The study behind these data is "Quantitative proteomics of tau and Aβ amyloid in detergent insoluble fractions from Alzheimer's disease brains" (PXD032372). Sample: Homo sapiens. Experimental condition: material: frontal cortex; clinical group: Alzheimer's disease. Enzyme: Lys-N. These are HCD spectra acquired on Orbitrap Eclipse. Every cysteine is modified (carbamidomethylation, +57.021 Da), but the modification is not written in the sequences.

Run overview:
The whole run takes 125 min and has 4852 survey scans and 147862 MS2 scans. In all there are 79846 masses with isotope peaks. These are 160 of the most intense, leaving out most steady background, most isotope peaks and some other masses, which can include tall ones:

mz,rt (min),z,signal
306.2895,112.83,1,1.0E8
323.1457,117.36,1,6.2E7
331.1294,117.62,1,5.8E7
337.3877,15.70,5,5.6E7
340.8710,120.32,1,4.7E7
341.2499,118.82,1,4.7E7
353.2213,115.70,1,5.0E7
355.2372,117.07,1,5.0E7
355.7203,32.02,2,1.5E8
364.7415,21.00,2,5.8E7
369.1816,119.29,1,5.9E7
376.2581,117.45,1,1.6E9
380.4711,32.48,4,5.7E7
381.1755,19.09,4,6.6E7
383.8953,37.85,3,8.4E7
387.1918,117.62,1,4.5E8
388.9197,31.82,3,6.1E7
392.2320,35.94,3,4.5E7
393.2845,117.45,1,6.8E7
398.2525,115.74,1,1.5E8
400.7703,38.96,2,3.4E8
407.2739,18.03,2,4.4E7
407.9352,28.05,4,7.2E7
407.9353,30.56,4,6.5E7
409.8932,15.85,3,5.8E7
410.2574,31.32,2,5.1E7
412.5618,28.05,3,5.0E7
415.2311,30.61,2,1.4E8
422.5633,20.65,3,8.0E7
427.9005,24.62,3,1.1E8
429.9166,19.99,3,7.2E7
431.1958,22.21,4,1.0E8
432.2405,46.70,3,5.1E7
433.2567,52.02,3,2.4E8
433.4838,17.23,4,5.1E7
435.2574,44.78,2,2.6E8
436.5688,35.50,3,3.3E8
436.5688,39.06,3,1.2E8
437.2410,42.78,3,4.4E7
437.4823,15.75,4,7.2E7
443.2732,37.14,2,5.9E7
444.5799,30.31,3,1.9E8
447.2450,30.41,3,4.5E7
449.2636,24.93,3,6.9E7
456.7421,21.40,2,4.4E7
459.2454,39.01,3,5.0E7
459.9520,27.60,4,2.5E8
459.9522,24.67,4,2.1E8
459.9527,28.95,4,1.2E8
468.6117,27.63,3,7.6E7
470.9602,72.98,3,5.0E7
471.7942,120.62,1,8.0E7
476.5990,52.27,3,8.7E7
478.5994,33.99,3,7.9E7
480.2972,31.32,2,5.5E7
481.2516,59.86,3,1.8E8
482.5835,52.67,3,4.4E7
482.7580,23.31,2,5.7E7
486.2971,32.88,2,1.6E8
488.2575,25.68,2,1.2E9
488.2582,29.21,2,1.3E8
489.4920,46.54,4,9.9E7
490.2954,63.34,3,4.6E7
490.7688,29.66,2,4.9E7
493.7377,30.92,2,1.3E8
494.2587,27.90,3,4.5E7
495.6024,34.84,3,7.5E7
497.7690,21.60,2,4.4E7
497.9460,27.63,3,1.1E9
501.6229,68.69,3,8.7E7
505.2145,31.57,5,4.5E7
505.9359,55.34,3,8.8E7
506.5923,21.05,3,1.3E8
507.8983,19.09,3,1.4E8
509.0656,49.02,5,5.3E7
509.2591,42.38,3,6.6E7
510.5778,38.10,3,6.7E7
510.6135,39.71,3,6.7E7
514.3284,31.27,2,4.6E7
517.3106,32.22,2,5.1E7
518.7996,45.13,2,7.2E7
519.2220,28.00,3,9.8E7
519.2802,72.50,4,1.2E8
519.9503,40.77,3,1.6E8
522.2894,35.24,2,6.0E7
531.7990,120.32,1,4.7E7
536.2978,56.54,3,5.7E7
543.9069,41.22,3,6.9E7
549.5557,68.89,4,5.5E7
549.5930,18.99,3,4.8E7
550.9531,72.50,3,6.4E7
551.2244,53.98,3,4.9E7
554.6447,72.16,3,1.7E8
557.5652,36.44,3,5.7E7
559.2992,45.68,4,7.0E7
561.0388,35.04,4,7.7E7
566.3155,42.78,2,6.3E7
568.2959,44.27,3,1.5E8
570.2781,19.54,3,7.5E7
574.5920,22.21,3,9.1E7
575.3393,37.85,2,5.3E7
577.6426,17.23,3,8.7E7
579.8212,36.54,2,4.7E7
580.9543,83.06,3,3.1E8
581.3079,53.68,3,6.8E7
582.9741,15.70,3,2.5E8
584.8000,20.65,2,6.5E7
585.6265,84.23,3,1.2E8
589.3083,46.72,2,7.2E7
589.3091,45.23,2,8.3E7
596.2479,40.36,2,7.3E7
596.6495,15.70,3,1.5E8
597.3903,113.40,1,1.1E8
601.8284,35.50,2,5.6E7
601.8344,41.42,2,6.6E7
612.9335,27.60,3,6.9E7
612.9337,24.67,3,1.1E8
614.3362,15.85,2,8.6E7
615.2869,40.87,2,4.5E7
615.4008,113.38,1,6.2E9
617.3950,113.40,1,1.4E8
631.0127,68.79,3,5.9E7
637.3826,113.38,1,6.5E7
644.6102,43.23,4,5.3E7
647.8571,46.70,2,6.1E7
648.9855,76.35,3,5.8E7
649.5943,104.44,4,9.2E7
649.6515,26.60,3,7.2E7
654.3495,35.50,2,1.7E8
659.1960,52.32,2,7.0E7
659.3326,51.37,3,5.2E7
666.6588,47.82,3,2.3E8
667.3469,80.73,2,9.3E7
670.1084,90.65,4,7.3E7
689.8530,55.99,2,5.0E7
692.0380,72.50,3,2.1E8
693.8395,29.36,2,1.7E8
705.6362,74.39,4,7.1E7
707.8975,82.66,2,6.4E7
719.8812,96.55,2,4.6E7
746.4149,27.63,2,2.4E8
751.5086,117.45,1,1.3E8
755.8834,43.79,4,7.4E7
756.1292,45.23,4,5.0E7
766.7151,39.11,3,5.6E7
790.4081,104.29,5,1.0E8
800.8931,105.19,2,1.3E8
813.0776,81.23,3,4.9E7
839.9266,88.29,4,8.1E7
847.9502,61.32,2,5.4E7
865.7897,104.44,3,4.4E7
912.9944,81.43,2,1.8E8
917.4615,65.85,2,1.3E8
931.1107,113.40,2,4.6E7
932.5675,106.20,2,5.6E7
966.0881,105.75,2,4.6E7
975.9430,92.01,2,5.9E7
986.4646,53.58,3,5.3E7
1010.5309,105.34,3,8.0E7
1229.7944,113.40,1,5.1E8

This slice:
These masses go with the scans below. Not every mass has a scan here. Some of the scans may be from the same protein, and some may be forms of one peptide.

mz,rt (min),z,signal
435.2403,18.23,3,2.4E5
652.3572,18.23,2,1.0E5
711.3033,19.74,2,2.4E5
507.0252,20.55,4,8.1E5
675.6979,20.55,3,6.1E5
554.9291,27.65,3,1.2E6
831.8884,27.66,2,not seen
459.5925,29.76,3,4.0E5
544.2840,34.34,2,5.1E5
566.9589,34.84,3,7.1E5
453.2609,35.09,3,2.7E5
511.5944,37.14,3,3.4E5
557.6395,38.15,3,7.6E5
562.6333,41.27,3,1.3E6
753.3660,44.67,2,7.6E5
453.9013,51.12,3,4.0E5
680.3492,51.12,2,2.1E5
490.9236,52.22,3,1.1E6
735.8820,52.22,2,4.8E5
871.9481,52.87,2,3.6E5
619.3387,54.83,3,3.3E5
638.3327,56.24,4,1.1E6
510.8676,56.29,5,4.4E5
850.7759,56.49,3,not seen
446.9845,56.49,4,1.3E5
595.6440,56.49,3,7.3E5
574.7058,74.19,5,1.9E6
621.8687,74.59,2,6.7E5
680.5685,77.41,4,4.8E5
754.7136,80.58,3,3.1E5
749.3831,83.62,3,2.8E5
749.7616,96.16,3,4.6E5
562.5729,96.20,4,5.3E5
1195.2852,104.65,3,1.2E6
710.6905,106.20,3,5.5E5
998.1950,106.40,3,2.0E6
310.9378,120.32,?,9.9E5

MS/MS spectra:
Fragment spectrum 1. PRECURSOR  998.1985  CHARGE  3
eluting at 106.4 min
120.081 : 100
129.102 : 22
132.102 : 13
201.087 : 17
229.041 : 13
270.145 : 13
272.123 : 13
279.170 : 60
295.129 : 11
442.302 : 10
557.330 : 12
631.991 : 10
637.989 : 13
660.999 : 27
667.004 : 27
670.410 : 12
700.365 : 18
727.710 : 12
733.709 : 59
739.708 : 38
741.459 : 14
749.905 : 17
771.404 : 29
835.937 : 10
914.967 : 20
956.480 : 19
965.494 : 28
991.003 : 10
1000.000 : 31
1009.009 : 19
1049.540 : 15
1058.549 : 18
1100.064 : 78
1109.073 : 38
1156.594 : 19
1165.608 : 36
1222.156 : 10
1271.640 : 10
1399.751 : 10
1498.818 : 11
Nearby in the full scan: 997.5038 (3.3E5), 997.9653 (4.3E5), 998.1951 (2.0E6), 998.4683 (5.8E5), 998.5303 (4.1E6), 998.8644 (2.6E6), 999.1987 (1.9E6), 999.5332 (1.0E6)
Proposed sequence: KTLVDIAKSQDAEVGDGTTSVTLLAAEFL, very strong, 99%
Annotation:
- 120.08: F immonium
- 132.10: y_1
- 201.09: internal AE
- 272.12: internal VGD
- 279.17: y_2
- 442.30: b_4
- 557.33: b_5
- 670.41: b_6
- 700.37: b_13(2+)
- 741.46: b_7
- 749.91: b_14(2+)
- 835.94: b_16(2+)
- 914.97: b_18(2+)
- 956.48: b_19-H2O(2+)
- 965.49: b_19(2+)
- 1000.00: b_20-H2O(2+)
- 1009.01: b_20(2+)
- 1049.54: b_21-H2O(2+)
- 1058.55: b_21(2+)
- 1100.06: b_22-H2O(2+)
- 1109.07: b_22(2+)
- 1156.59: b_23-H2O(2+)
- 1165.61: b_23(2+)
- 1222.16: b_24(2+)
- 1399.75: b_13
- 1498.82: b_14

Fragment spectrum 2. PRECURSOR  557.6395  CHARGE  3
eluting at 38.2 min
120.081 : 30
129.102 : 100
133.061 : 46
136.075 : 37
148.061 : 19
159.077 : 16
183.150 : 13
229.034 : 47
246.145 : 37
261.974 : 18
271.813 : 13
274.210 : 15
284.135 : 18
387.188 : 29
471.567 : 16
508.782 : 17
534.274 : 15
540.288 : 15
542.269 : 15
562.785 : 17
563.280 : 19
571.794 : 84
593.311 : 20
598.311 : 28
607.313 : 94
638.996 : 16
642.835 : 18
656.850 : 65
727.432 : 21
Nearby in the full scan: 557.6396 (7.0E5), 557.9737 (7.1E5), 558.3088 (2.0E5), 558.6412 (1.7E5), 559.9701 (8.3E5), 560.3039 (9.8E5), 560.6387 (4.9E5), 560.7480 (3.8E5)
Proposed sequence: KAAKPGANSTTDAVLLN, strong, 90%
Annotation:
- 133.06: y_1
- 246.15: y_2
- 387.19: internal TDAV
- 562.79: b_12-H2O(2+)
- 563.28: b_12-NH3(2+)
- 571.79: b_12(2+)
- 598.31: b_13-H2O(2+)
- 607.31: b_13(2+)
- 656.85: b_14(2+)

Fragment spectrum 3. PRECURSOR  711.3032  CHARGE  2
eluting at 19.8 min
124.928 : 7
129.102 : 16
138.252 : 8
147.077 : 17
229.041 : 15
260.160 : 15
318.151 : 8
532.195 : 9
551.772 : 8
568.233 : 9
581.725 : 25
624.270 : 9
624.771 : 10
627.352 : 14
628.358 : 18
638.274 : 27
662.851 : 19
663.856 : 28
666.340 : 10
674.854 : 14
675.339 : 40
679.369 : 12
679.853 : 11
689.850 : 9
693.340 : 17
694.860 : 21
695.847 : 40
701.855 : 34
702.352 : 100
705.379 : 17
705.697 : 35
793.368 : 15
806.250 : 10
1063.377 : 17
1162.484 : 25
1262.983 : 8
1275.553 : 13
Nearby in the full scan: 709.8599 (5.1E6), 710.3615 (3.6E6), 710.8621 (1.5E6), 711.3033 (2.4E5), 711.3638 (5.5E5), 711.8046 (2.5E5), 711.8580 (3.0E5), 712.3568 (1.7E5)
Proposed sequence: no confident match

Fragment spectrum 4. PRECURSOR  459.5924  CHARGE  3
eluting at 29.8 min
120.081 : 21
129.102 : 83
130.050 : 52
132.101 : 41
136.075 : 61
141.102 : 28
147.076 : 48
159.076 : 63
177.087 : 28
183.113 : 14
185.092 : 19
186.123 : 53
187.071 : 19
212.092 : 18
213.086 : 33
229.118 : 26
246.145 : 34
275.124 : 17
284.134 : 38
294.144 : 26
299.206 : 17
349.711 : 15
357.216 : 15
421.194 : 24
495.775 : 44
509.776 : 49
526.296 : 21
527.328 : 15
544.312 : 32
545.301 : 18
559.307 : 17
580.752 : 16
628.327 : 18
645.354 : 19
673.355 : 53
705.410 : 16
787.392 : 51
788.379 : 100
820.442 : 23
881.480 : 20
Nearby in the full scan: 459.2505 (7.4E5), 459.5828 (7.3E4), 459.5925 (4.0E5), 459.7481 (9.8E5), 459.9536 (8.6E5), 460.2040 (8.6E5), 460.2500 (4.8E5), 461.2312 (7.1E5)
Proposed sequence: KRIEPADAHVLQ, strong, 90%
Annotation:
- 130.05: y_1-NH3
- 147.08: y_1
- 509.78: b_9(2+)
- 527.33: b_4
- 559.31: b_10(2+)
- 881.48: b_8

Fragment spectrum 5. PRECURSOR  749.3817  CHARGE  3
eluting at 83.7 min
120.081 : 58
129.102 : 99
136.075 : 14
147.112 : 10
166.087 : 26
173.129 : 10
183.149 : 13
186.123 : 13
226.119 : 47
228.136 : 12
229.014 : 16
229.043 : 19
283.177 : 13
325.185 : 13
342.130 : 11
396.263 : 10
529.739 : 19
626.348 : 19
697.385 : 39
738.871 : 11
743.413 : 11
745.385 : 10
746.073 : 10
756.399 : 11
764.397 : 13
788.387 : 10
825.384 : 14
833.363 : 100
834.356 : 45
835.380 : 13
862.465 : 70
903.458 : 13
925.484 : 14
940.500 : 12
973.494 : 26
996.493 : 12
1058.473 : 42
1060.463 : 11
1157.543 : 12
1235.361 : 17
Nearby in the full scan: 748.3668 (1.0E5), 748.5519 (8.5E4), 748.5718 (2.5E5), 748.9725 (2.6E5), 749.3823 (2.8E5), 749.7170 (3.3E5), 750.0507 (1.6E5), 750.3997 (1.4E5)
Proposed sequence: KMADCGGLPQVVQPGKLTEAF, strong, 90%
Annotation:
- 120.08: F immonium
- 166.09: y_1
- 283.18: internal PGK
- 325.19: internal PQV
- 396.26: internal PGKL
- 529.74: b_10(2+)
- 626.35: internal PGKLTE
- 833.36: b_8
- 862.47: y_8
- 973.49: y_9-NH3
- 1058.47: b_10
- 1157.54: b_11

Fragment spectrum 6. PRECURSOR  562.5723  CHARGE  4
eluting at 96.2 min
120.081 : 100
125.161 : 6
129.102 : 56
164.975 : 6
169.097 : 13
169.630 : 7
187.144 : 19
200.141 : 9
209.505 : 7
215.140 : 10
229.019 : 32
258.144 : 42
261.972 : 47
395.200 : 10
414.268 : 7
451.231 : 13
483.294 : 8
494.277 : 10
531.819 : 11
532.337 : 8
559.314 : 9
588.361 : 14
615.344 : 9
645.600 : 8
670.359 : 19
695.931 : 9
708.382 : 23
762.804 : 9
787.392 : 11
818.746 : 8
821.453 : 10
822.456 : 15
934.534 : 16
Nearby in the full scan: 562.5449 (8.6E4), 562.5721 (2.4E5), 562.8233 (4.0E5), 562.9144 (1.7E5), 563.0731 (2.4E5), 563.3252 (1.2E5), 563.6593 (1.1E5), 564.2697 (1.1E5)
Proposed sequence: KATISNDGATILKLLDVVHPAA, very strong, 99%
Annotation:
- 200.14: b_2
- 258.14: y_3
- 395.20: y_4
- 414.27: b_4
- 451.23: internal DVVH
- 483.29: b_5-H2O
- 494.28: y_5
- 531.82: y_10(2+)
- 588.36: y_11(2+)
- 615.34: b_6
- 708.38: y_7
- 787.39: b_8
- 821.45: y_8
- 934.53: y_9

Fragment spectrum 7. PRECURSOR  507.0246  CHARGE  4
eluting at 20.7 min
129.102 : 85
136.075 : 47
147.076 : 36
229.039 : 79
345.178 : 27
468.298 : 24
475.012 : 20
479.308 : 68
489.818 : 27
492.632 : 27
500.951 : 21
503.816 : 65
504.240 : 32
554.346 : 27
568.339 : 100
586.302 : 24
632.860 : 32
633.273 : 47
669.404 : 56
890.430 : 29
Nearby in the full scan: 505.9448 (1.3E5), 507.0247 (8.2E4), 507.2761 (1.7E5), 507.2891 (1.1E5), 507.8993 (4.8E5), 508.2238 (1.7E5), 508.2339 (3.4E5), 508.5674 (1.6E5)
Proposed sequence: KRRALAAPAAEEKEEARE, strong, 90%
Annotation:
- 468.30: b_9(2+)
- 503.82: b_10(2+)
- 504.24: y_4
- 568.34: b_11(2+)
- 632.86: b_12(2+)
- 633.27: y_5
- 890.43: y_7

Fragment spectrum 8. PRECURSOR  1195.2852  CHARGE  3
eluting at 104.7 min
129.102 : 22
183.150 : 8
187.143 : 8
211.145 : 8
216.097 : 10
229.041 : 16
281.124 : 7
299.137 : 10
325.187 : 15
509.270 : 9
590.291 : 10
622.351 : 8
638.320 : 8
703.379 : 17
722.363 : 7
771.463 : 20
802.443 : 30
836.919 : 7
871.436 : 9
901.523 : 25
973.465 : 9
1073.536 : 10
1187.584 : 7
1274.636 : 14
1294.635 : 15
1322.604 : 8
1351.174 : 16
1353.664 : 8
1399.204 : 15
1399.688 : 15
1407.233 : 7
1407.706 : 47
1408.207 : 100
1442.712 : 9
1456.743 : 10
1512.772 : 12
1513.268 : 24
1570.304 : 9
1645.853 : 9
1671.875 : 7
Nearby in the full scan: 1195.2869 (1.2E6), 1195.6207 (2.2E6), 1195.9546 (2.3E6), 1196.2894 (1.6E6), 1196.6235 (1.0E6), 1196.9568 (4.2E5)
Proposed sequence: KCSTLLVVGDNSPAVEAVVECNSRLNPINTTLL, strong, 90%
Annotation:
- 325.19: internal LNP
- 590.29: b_5
- 703.38: b_6
- 771.46: y_7
- 802.44: b_7
- 871.44: b_17(2+)
- 901.52: b_8
- 1187.58: b_11
- 1274.64: b_12
- 1353.66: b_13-H2O
- 1442.71: b_14

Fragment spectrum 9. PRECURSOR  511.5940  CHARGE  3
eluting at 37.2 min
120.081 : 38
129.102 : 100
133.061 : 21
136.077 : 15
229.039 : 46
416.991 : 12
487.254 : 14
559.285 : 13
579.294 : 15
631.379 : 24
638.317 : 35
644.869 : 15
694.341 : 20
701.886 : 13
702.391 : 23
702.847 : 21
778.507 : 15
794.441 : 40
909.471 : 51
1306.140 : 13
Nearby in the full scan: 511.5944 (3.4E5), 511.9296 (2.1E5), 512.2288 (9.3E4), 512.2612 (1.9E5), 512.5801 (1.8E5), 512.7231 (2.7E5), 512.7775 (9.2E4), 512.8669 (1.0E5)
Proposed sequence: KESAAHDYTLREL, very strong, 99%
Annotation:
- 136.08: Y immonium
- 487.25: b_5
- 559.29: y_9(2+)
- 631.38: y_5
- 638.32: y_11(2+)
- 694.34: y_12-NH3(2+)
- 702.85: y_12(2+)
- 794.44: y_6
- 909.47: y_7

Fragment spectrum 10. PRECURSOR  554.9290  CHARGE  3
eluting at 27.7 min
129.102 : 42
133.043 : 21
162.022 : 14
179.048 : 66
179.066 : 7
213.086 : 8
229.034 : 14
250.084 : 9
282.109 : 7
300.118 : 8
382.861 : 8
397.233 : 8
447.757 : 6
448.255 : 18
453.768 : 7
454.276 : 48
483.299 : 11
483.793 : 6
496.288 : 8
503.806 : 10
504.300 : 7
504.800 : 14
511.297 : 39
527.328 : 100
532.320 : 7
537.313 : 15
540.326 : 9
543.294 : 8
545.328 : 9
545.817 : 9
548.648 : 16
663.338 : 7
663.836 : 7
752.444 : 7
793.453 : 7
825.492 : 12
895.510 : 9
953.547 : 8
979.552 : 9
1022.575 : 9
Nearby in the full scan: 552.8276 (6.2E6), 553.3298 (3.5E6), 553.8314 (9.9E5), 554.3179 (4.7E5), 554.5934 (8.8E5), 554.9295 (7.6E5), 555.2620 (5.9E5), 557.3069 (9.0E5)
Proposed sequence: KLARAVADQCPDSAC as its M+1 isotope, strong, 90%
Annotation:
- 133.04: C(cam) immonium
- 179.05: y_1
- 250.08: y_2
- 663.34: b_12(2+)
- 663.84: b_12(2+)+i
- 825.49: b_8
- 953.55: b_9

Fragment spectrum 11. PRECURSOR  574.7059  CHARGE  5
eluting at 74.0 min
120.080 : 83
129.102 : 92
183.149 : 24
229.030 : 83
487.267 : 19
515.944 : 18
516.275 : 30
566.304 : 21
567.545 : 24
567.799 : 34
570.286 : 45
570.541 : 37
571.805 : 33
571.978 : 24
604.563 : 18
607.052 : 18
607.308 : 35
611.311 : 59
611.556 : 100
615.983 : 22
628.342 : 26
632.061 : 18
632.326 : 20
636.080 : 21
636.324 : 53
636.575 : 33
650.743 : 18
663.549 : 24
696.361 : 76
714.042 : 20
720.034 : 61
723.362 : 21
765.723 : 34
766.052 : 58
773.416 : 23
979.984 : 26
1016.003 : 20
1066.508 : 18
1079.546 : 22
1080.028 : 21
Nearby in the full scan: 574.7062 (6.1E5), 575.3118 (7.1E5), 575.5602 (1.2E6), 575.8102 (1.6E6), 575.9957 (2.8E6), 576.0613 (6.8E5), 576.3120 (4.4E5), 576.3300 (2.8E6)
Proposed sequence: no confident match

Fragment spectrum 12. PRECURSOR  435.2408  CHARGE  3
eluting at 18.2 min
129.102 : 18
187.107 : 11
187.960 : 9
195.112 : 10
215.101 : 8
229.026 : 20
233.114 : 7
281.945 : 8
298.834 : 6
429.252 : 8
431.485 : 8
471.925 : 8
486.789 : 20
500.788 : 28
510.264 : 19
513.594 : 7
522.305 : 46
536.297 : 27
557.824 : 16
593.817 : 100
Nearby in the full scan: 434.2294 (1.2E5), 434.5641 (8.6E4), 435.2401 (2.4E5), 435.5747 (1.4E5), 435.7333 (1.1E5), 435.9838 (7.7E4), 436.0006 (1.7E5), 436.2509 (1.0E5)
Proposed sequence: KRGSVRGTSAADV, strong, 90%
Annotation:
- 187.11: internal SV
- 215.10: y_2-H2O
- 233.11: y_2
- 429.25: b_4
- 500.79: b_10(2+)
- 510.26: y_11(2+)
- 536.30: b_11(2+)
- 593.82: b_12(2+)

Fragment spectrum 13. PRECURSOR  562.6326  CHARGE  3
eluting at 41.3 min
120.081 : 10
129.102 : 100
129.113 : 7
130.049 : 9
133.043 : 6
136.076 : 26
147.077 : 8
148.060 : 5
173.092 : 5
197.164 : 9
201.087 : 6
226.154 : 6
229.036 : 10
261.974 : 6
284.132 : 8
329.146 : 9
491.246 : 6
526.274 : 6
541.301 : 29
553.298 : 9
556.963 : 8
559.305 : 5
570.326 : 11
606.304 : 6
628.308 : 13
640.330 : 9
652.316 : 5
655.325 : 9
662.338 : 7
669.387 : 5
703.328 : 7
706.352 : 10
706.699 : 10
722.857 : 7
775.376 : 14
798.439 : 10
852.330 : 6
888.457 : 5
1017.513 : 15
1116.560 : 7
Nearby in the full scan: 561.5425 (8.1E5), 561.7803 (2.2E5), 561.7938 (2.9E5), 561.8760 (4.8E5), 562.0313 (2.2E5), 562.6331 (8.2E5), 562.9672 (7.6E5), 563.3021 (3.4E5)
Proposed sequence: KIAEQVEIFHQEKS, very strong, 99%
Annotation:
- 120.08: F immonium
- 173.09: y_3-H2O(2+)
- 329.15: internal AEQ
- 491.25: y_4
- 553.30: b_5-NH3
- 556.96: precursor-NH3(3+)
- 570.33: b_5
- 628.31: y_5
- 669.39: b_6
- 722.86: y_12(2+)
- 775.38: y_6
- 798.44: b_7
- 888.46: y_7
- 1017.51: y_8
- 1116.56: y_9

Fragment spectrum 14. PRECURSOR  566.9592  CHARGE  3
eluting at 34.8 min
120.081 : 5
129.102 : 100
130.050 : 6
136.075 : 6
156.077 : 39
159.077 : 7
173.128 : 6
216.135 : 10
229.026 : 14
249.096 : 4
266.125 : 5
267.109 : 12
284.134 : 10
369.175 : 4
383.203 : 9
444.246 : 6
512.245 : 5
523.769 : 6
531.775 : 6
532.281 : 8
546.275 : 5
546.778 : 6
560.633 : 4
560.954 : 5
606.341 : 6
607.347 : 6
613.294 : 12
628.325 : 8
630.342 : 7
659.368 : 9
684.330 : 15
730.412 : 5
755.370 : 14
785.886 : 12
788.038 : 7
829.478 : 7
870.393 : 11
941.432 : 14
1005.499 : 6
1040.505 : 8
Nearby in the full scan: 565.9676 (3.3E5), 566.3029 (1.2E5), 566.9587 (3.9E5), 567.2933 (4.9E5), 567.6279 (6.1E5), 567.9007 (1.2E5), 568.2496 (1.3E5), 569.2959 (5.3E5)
Proposed sequence: KSIDSKVADAATEVQH, very strong, 99%
Annotation:
- 156.08: y_1
- 216.14: b_2
- 266.13: y_2-H2O
- 267.11: y_2-NH3
- 284.13: y_2
- 383.20: y_3
- 444.25: b_4
- 512.25: y_4
- 560.95: precursor-H2O(3+)
- 613.29: y_5
- 628.33: y_12(2+)
- 659.37: b_6
- 684.33: y_6
- 755.37: y_7
- 785.89: y_15(2+)
- 829.48: b_8
- 870.39: y_8
- 941.43: y_9
- 1040.51: y_10

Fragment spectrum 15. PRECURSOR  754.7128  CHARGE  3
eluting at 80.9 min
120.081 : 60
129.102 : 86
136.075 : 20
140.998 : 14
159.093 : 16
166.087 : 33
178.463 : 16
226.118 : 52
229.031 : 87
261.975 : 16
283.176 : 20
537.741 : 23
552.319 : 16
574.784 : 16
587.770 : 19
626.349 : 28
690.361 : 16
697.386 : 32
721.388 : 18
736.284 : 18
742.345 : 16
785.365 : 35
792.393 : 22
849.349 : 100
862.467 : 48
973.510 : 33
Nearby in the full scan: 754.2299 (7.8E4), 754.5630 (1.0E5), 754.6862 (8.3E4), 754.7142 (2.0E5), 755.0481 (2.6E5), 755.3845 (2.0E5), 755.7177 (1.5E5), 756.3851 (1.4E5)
Compared with scan 5, this peptide measures about 15.99 Da heavier. The peaks in common include scan 5's y_1 and y_8. Shifted by that mass, divided by the ion's charge: scan 5's b_10(2+) to 537.74.
Proposed sequence: KM[Oxidation]ADCGGLPQVVQPGKLTEAF, strong, 90%
Annotation:
- 120.08: F immonium
- 166.09: y_1
- 283.18: b_3-CH4SO
- 537.74: b_10(2+)
- 552.32: internal PQVVQ
- 626.35: internal PGKLTE
- 736.28: b_7
- 785.37: b_8-CH4SO
- 862.47: y_8
- 973.51: y_9-NH3

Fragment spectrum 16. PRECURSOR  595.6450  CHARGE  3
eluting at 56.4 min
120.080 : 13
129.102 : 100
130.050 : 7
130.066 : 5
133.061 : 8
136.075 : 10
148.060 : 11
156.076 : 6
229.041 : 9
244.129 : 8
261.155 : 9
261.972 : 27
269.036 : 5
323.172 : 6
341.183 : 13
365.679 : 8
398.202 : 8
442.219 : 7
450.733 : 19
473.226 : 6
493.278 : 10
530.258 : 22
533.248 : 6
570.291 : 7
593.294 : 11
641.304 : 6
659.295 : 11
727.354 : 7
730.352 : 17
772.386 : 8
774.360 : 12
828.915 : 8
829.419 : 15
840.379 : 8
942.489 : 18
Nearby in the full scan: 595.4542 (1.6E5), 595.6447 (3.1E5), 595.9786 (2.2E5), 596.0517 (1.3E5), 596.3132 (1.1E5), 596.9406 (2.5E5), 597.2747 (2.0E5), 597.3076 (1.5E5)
Proposed sequence: KTSEFHLGLIEGPDKN, very strong, 99%
Annotation:
- 120.08: F immonium
- 133.06: y_1
- 244.13: y_2-NH3
- 261.16: y_2
- 341.18: internal PDK
- 365.68: b_6(2+)
- 398.20: internal GPDK
- 442.22: b_8-NH3(2+)
- 450.73: b_8(2+)
- 530.26: y_5
- 593.29: b_5
- 659.30: y_6
- 730.35: b_6
- 772.39: y_7
- 828.92: y_15(2+)
- 942.49: y_9

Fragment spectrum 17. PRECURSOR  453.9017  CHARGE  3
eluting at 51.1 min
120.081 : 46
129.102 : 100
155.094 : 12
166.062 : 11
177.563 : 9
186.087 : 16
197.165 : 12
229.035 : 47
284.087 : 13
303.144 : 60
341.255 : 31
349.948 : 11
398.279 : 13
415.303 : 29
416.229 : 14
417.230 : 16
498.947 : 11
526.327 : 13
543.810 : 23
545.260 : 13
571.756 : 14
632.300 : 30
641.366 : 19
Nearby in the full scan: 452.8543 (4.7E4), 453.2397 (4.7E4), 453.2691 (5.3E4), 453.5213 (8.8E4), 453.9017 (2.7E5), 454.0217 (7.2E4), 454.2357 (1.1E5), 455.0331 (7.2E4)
Proposed sequence: KVIGQDSSEIHF, very strong, 99%
Annotation:
- 120.08: F immonium
- 186.09: internal GQ
- 303.14: y_2
- 341.26: b_3
- 398.28: b_4
- 416.23: y_3
- 526.33: b_5
- 632.30: y_5
- 641.37: b_6

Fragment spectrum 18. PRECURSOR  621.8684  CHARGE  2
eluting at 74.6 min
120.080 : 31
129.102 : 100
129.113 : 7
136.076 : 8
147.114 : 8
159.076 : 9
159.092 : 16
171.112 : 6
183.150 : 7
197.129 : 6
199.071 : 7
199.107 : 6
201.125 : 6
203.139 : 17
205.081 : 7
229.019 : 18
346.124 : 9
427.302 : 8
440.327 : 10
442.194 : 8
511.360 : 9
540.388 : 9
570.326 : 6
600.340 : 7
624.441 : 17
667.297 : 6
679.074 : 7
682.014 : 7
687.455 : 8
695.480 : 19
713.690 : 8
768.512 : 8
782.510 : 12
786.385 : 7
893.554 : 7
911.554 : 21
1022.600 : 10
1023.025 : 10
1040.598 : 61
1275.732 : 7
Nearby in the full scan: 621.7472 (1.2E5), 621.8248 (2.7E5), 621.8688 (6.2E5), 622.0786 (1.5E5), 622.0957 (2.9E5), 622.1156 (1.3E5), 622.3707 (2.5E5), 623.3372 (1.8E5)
Proposed sequence: KVLVALASEELA, very strong, 99%
Annotation:
- 203.14: y_2
- 346.12: internal SEE
- 440.33: b_4
- 511.36: b_5
- 624.44: b_6
- 695.48: b_7
- 782.51: b_8
- 911.55: b_9
- 1040.60: b_10

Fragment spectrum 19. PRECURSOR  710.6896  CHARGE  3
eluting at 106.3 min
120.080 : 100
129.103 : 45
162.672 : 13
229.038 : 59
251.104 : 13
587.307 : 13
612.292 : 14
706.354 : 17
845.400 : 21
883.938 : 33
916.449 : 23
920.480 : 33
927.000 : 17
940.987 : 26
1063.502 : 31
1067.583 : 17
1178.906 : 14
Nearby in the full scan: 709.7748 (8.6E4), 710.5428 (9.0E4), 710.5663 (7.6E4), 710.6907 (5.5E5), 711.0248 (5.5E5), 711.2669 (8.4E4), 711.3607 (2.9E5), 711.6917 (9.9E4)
Proposed sequence: KSSANVEEAFFTLARDIMT, strong, 90%
Annotation:
- 120.08: F immonium
- 251.10: y_2
- 587.31: b_6
- 706.35: y_6
- 845.40: b_8
- 883.94: b_16(2+)
- 916.45: b_9
- 920.48: y_8
- 1063.50: b_10

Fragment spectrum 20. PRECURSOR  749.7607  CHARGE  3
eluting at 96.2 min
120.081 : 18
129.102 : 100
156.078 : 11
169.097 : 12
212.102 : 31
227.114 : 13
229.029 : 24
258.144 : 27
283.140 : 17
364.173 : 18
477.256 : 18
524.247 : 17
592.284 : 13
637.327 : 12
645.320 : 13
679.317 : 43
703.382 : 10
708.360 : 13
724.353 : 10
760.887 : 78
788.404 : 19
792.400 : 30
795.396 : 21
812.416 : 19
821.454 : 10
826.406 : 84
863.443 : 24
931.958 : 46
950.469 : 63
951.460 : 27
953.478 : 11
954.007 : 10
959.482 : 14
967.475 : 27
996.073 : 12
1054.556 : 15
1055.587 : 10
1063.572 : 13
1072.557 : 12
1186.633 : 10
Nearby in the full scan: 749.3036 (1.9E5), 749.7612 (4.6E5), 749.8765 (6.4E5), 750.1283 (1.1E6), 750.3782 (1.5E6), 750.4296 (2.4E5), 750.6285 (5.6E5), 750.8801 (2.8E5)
Proposed sequence: KATISNDGATILKLLDVVHPAA, weak, 60%
Annotation:
- 258.14: y_3
- 708.36: y_7
- 821.45: y_8
- 959.48: b_10
- 1054.56: b_11-H2O
- 1072.56: b_11
Another precursor seems to contribute: KVADALTNAVAHVDDMPNALSALSDLHAH (4+, m/z 749.88): y_1 156.08, y_2 227.11, y_3 364.17, y_4 477.26, y_5 592.28, y_6 679.32, y_7 792.40, y_9 950.47

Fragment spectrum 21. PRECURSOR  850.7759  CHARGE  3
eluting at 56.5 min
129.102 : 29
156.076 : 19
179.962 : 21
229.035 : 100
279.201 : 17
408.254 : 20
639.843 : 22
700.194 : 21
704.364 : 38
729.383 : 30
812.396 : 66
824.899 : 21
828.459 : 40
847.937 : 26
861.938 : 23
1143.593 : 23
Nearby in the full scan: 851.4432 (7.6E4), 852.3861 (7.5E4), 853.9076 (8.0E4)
Proposed sequence: KILRGQDHCGIESEVVAGIPRTD, weak, 60%
Annotation:
- 639.84: b_11(2+)
- 704.36: b_12(2+)
- 729.38: y_7
- 812.40: b_14(2+)
- 828.46: y_8
- 861.94: b_15(2+)
- 1143.59: y_11

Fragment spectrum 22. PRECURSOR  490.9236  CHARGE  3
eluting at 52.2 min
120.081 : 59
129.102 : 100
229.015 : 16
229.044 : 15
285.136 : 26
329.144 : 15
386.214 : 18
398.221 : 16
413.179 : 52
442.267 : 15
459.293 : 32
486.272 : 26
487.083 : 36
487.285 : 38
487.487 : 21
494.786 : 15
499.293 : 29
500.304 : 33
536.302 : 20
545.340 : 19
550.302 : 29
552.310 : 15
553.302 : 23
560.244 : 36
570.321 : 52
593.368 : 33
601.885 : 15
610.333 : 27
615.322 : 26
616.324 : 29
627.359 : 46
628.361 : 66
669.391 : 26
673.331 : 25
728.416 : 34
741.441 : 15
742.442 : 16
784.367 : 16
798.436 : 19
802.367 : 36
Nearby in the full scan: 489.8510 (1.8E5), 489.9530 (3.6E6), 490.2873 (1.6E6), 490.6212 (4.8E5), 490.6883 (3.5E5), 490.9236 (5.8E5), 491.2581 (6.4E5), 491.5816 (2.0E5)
Relative to scan 13, this peptide measures about 215.13 Da lighter. The peaks in common include scan 13's b_5, b_6 and b_7. Moved by the same mass: scan 13's y_5 to 413.18 (y_3 here), y_6 to 560.24 (y_4 here), y_7 to 673.33 (y_5 here).
Proposed sequence: KIAEQVEIFHQE, very strong, 99%
Annotation:
- 120.08: F immonium
- 329.14: internal AEQ
- 398.22: internal IFH
- 413.18: y_3
- 442.27: b_4
- 552.31: b_5-H2O
- 553.30: b_5-NH3
- 560.24: y_4
- 570.32: b_5
- 669.39: b_6
- 673.33: y_5
- 784.37: y_6-H2O
- 798.44: b_7
- 802.37: y_6

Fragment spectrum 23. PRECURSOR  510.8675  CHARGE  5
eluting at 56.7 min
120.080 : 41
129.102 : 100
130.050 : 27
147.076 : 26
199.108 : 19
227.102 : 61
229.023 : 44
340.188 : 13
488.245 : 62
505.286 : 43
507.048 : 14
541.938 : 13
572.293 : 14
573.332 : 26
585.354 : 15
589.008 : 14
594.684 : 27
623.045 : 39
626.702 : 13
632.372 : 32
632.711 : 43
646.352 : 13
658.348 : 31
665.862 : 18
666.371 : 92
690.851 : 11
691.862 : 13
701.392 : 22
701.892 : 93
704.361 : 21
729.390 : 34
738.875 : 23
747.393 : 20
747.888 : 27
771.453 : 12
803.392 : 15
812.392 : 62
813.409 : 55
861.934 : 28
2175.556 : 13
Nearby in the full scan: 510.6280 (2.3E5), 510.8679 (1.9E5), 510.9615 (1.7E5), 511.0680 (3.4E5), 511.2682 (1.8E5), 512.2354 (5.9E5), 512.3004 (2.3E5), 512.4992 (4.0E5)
Proposed sequence: KILRGQDHCGIESEVVAGIPRTD, strong, 90%
Annotation:
- 488.25: y_4
- 541.94: b_14(3+)
- 572.29: y_11(2+)
- 658.35: y_6
- 704.36: b_12(2+)
- 729.39: y_7
- 738.88: b_13-H2O(2+)
- 747.89: b_13(2+)
- 803.39: b_14-H2O(2+)
- 812.39: b_14(2+)
- 861.93: b_15(2+)

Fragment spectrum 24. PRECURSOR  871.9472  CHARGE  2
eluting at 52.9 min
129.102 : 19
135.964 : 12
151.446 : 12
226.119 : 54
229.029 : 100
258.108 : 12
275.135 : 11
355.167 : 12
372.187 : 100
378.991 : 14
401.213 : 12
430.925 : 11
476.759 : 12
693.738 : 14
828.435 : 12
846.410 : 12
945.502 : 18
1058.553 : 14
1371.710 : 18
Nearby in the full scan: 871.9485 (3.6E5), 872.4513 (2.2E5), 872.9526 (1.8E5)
Proposed sequence: KLSSTEEAVLNQAPQQ, strong, 90%
Annotation:
- 226.12: internal PQ
- 258.11: y_2-NH3
- 275.14: y_2
- 355.17: y_3-NH3
- 372.19: y_3
- 846.41: b_8
- 945.50: b_9
- 1058.55: b_10
- 1371.71: b_13

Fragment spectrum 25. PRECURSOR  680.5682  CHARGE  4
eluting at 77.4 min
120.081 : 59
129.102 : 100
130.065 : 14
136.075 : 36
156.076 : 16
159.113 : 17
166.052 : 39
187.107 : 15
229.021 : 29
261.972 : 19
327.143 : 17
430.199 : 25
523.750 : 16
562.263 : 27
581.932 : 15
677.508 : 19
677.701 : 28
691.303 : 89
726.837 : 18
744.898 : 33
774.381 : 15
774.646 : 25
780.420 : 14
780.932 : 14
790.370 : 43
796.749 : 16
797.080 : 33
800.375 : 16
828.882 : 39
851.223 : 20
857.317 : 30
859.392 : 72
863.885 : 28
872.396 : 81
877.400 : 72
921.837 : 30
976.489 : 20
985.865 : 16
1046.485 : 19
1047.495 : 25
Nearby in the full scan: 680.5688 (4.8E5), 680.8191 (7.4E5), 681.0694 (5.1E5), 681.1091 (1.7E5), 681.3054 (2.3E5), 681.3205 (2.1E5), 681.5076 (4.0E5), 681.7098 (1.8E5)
Proposed sequence: [Acetyl]-ARYEEVSVSGFEEFHRAVEQHNG, strong, 90%
Annotation:
- 120.08: F immonium
- 136.08: Y immonium
- 159.11: internal VS-CO
- 187.11: internal VS
- 327.14: y_3
- 430.20: b_7-H2O(2+)
- 523.75: b_9-NH3(2+)
- 562.26: b_4
- 581.93: y_15(3+)
- 691.30: b_5
- 726.84: y_12(2+)
- 790.37: b_6
- 800.38: y_13(2+)
- 828.88: y_14(2+)
- 859.39: b_7-H2O
- 863.89: y_15-NH3(2+)
- 872.40: y_15(2+)
- 877.40: b_7
- 976.49: b_8
- 1046.49: b_9-NH3
- 1047.50: y_9

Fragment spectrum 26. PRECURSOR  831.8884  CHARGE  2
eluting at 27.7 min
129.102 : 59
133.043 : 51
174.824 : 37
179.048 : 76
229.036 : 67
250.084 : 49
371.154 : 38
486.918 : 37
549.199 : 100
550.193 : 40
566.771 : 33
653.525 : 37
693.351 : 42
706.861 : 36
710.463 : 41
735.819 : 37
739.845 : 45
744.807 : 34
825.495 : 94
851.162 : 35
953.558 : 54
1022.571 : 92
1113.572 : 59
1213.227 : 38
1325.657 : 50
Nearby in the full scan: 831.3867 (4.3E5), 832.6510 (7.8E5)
Proposed sequence: KLARAVADQCPDSAC as its M+1 isotope, very strong, 99%
Annotation:
- 133.04: C(cam) immonium
- 179.05: y_1
- 250.08: y_2
- 371.15: internal PDSA
- 549.20: y_5
- 706.86: b_13(2+)
- 710.46: b_7
- 825.50: b_8
- 953.56: b_9
- 1113.57: b_10
- 1325.66: b_12

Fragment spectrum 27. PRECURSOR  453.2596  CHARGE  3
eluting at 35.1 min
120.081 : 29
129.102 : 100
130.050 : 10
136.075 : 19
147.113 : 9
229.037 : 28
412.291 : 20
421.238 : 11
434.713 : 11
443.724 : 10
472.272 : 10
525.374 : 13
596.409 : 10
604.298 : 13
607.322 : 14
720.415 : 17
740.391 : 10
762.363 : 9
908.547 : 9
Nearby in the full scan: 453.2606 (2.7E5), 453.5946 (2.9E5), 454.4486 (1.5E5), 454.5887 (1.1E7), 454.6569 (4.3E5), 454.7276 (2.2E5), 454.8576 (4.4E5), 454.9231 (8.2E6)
Proposed sequence: KGIILAGTEEQKA, strong, 90%
Annotation:
- 412.29: b_4
- 525.37: b_5
- 596.41: b_6
- 604.30: y_5
- 762.36: y_7

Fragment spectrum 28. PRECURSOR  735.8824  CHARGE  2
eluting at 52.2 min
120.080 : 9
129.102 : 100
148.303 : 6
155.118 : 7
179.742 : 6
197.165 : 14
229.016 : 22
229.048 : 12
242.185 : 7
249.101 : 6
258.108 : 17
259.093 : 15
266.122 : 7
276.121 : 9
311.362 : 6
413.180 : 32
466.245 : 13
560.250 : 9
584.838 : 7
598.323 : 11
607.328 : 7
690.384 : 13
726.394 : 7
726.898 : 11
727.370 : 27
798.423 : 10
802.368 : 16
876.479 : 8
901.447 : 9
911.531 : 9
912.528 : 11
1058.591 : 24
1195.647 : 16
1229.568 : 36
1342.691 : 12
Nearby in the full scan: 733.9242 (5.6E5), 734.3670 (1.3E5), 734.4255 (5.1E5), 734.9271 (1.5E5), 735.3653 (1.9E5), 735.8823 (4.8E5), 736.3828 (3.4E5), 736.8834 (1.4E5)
Same neutral mass as scan 22, at another charge and at about the same time. The peaks in common include scan 22's b_7, y_3, y_4 and y_6.
Proposed sequence: KIAEQVEIFHQE, very strong, 99%
Annotation:
- 120.08: F immonium
- 242.19: b_2
- 258.11: y_2-H2O
- 259.09: y_2-NH3
- 276.12: y_2
- 413.18: y_3
- 560.25: y_4
- 598.32: b_10(2+)
- 727.37: precursor-NH3(2+)
- 798.42: b_7
- 802.37: y_6
- 901.45: y_7
- 911.53: b_8
- 1058.59: b_9
- 1195.65: b_10
- 1229.57: y_10

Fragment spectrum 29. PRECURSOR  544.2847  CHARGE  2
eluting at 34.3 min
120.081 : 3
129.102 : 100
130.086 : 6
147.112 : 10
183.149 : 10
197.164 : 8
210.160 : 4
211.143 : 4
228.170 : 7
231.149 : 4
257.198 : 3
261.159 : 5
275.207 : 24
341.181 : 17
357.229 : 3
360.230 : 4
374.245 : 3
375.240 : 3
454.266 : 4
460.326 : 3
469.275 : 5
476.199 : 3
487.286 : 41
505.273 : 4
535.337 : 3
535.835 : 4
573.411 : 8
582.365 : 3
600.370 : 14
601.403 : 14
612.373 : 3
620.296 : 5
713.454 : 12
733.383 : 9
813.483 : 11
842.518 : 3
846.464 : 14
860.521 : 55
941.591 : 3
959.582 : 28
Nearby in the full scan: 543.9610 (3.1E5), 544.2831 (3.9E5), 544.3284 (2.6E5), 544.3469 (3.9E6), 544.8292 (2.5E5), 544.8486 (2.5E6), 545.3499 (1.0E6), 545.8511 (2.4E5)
Proposed sequence: not identified
A peptide near this m/z would explain some peaks: KVFLLPDKK (2+, m/z 544.35): y_1 147.11, b_2 228.17, y_2 275.21, b_3 375.24, y_4 487.29, y_5 600.37, b_5 601.40, y_6 713.45, b_7 813.48, y_7 860.52

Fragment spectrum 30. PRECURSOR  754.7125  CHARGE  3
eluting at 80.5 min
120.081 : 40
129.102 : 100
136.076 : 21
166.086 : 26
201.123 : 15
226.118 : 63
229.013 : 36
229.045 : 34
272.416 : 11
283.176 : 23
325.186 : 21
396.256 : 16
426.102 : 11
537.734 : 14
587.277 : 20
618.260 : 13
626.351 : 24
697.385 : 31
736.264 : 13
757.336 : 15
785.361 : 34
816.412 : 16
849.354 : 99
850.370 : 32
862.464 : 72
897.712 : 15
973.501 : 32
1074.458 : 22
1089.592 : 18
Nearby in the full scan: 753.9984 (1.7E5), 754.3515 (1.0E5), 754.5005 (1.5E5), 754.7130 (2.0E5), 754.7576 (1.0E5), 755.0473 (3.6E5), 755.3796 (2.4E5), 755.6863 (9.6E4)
Same precursor as scan 15 and at about the same time. Shared peaks include scan 15's b_10(2+), y_1 and y_8.
Proposed sequence: KM[Oxidation]ADCGGLPQVVQPGKLTEAF, strong, 90%
Annotation:
- 120.08: F immonium
- 166.09: y_1
- 226.12: internal PQ
- 283.18: b_3-CH4SO
- 325.19: internal PQV
- 396.26: internal PGKL
- 537.73: b_10(2+)
- 587.28: b_11(2+)
- 626.35: internal PGKLTE
- 736.26: b_7
- 785.36: b_8-CH4SO
- 849.35: b_8
- 862.46: y_8
- 973.50: y_9-NH3
- 1074.46: b_10
- 1089.59: y_10

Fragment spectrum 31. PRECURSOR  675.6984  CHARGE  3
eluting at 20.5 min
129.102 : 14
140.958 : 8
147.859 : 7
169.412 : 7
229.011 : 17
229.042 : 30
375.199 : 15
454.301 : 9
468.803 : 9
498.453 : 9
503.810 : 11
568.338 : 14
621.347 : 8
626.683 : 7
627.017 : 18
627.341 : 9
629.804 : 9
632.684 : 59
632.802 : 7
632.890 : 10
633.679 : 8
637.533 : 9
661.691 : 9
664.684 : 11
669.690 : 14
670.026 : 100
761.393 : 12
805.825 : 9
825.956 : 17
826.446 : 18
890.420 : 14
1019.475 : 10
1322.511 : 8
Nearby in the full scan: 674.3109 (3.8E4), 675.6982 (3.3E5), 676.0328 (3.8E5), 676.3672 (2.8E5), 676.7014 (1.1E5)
The same neutral mass as scan 7, at another charge and at about the same time. The peaks in common include scan 7's b_10(2+), b_11(2+) and y_7.
Proposed sequence: KRRALAAPAAEEKEEARE, strong, 90%
Annotation:
- 375.20: y_3
- 503.81: b_10(2+)
- 568.34: b_11(2+)
- 629.80: y_11(2+)
- 669.69: precursor-H2O(3+)
- 670.03: precursor-NH3(3+)
- 761.39: y_6
- 825.96: b_15(2+)
- 890.42: y_7
- 1019.48: y_8

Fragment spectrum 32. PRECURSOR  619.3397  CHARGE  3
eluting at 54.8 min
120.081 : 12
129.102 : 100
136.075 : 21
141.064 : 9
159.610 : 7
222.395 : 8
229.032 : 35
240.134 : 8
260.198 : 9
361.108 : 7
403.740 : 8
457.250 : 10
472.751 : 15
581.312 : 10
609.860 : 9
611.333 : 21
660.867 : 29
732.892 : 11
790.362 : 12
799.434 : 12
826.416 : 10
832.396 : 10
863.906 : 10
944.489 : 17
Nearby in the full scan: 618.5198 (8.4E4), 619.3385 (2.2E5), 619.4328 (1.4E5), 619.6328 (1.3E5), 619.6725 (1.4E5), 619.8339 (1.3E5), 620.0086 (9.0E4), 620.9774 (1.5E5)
Proposed sequence: KIDQEGKIPDETLEKL, weak, 60%
Annotation:
- 260.20: y_2
- 472.75: y_8(2+)
- 799.43: b_7
- 944.49: y_8

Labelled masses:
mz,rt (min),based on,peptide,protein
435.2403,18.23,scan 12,KRGSVRGTSAADV,PITPNB
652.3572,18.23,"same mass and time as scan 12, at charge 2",KRGSVRGTSAADV,PITPNB
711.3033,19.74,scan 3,unassigned,-
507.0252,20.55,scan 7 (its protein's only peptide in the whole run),KRRALAAPAAEEKEEARE,SLC7A5 (rests on one peptide)
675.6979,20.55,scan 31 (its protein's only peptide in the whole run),KRRALAAPAAEEKEEARE,SLC7A5 (rests on one peptide)
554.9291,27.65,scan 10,KLARAVADQCPDSAC as its M+1 isotope,CTNNA2
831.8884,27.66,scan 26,KLARAVADQCPDSAC as its M+1 isotope,CTNNA2
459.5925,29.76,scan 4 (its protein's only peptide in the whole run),KRIEPADAHVLQ,NAA50 (rests on one peptide)
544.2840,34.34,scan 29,unassigned,-
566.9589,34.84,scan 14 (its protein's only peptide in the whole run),KSIDSKVADAATEVQH,CEP170 (rests on one peptide)
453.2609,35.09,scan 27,KGIILAGTEEQKA,ACAD9
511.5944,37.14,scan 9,KESAAHDYTLREL,PTPN11
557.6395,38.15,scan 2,KAAKPGANSTTDAVLLN,ITPR1
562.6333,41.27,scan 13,KIAEQVEIFHQEKS,CTNNA2
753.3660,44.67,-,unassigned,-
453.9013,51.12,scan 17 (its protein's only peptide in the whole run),KVIGQDSSEIHF,SUMO1 (rests on one peptide)
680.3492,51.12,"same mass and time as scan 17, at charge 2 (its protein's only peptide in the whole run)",KVIGQDSSEIHF,SUMO1 (rests on one peptide)
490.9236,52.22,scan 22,KIAEQVEIFHQE,CTNNA2
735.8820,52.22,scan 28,KIAEQVEIFHQE,CTNNA2
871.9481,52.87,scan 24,KLSSTEEAVLNQAPQQ,MAP4
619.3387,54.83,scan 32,KIDQEGKIPDETLEKL (uncertain),"ACAD9, if the peptide is right"
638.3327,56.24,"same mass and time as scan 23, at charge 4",KILRGQDHCGIESEVVAGIPRTD,CTSB
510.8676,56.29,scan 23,KILRGQDHCGIESEVVAGIPRTD,CTSB
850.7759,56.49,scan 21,KILRGQDHCGIESEVVAGIPRTD (uncertain),"CTSB, if the peptide is right"
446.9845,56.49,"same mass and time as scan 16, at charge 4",KTSEFHLGLIEGPDKN,MAP4
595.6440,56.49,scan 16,KTSEFHLGLIEGPDKN,MAP4
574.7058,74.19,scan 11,unassigned,-
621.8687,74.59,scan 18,KVLVALASEELA,ESYT2
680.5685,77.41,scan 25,[Acetyl]-ARYEEVSVSGFEEFHRAVEQHNG,TXNDC17
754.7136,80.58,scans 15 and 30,KM[Oxidation]ADCGGLPQVVQPGKLTEAF,NDRG3
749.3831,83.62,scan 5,KMADCGGLPQVVQPGKLTEAF,NDRG3
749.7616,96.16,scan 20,KATISNDGATILKLLDVVHPAA (uncertain),"CCT7, if the peptide is right"
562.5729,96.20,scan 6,KATISNDGATILKLLDVVHPAA,CCT7
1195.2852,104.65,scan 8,KCSTLLVVGDNSPAVEAVVECNSRLNPINTTLL,NDRG3
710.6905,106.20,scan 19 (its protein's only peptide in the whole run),KSSANVEEAFFTLARDIMT,RAB8B (rests on one peptide)
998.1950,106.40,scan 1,KTLVDIAKSQDAEVGDGTTSVTLLAAEFL,CCT7
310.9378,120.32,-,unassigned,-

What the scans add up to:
- Scans 1 and 6: 2 peptides of T-complex protein 1 subunit eta (CCT7, Q99832). These scans cover residues 55-105 of its 543 residues. Scan 20 may belong here too.
- Scans 5, 8, 15 and 30: 2 peptides of Protein NDRG3 (NDRG3, Q9UGV2). These scans cover residues 253-306 of its 375 residues.
- Scans 10, 13, 22, 26 and 28: 3 peptides of Catenin alpha-2 (CTNNA2, P26232). These scans cover residues 682-695 and 757-771 of its 953 residues.
- Scans 16 and 24: 2 peptides of Isoform 3 of Microtubule-associated protein 4 (MAP4, P27816-3). These scans cover residues 125-140 and 278-293 of its 539 residues.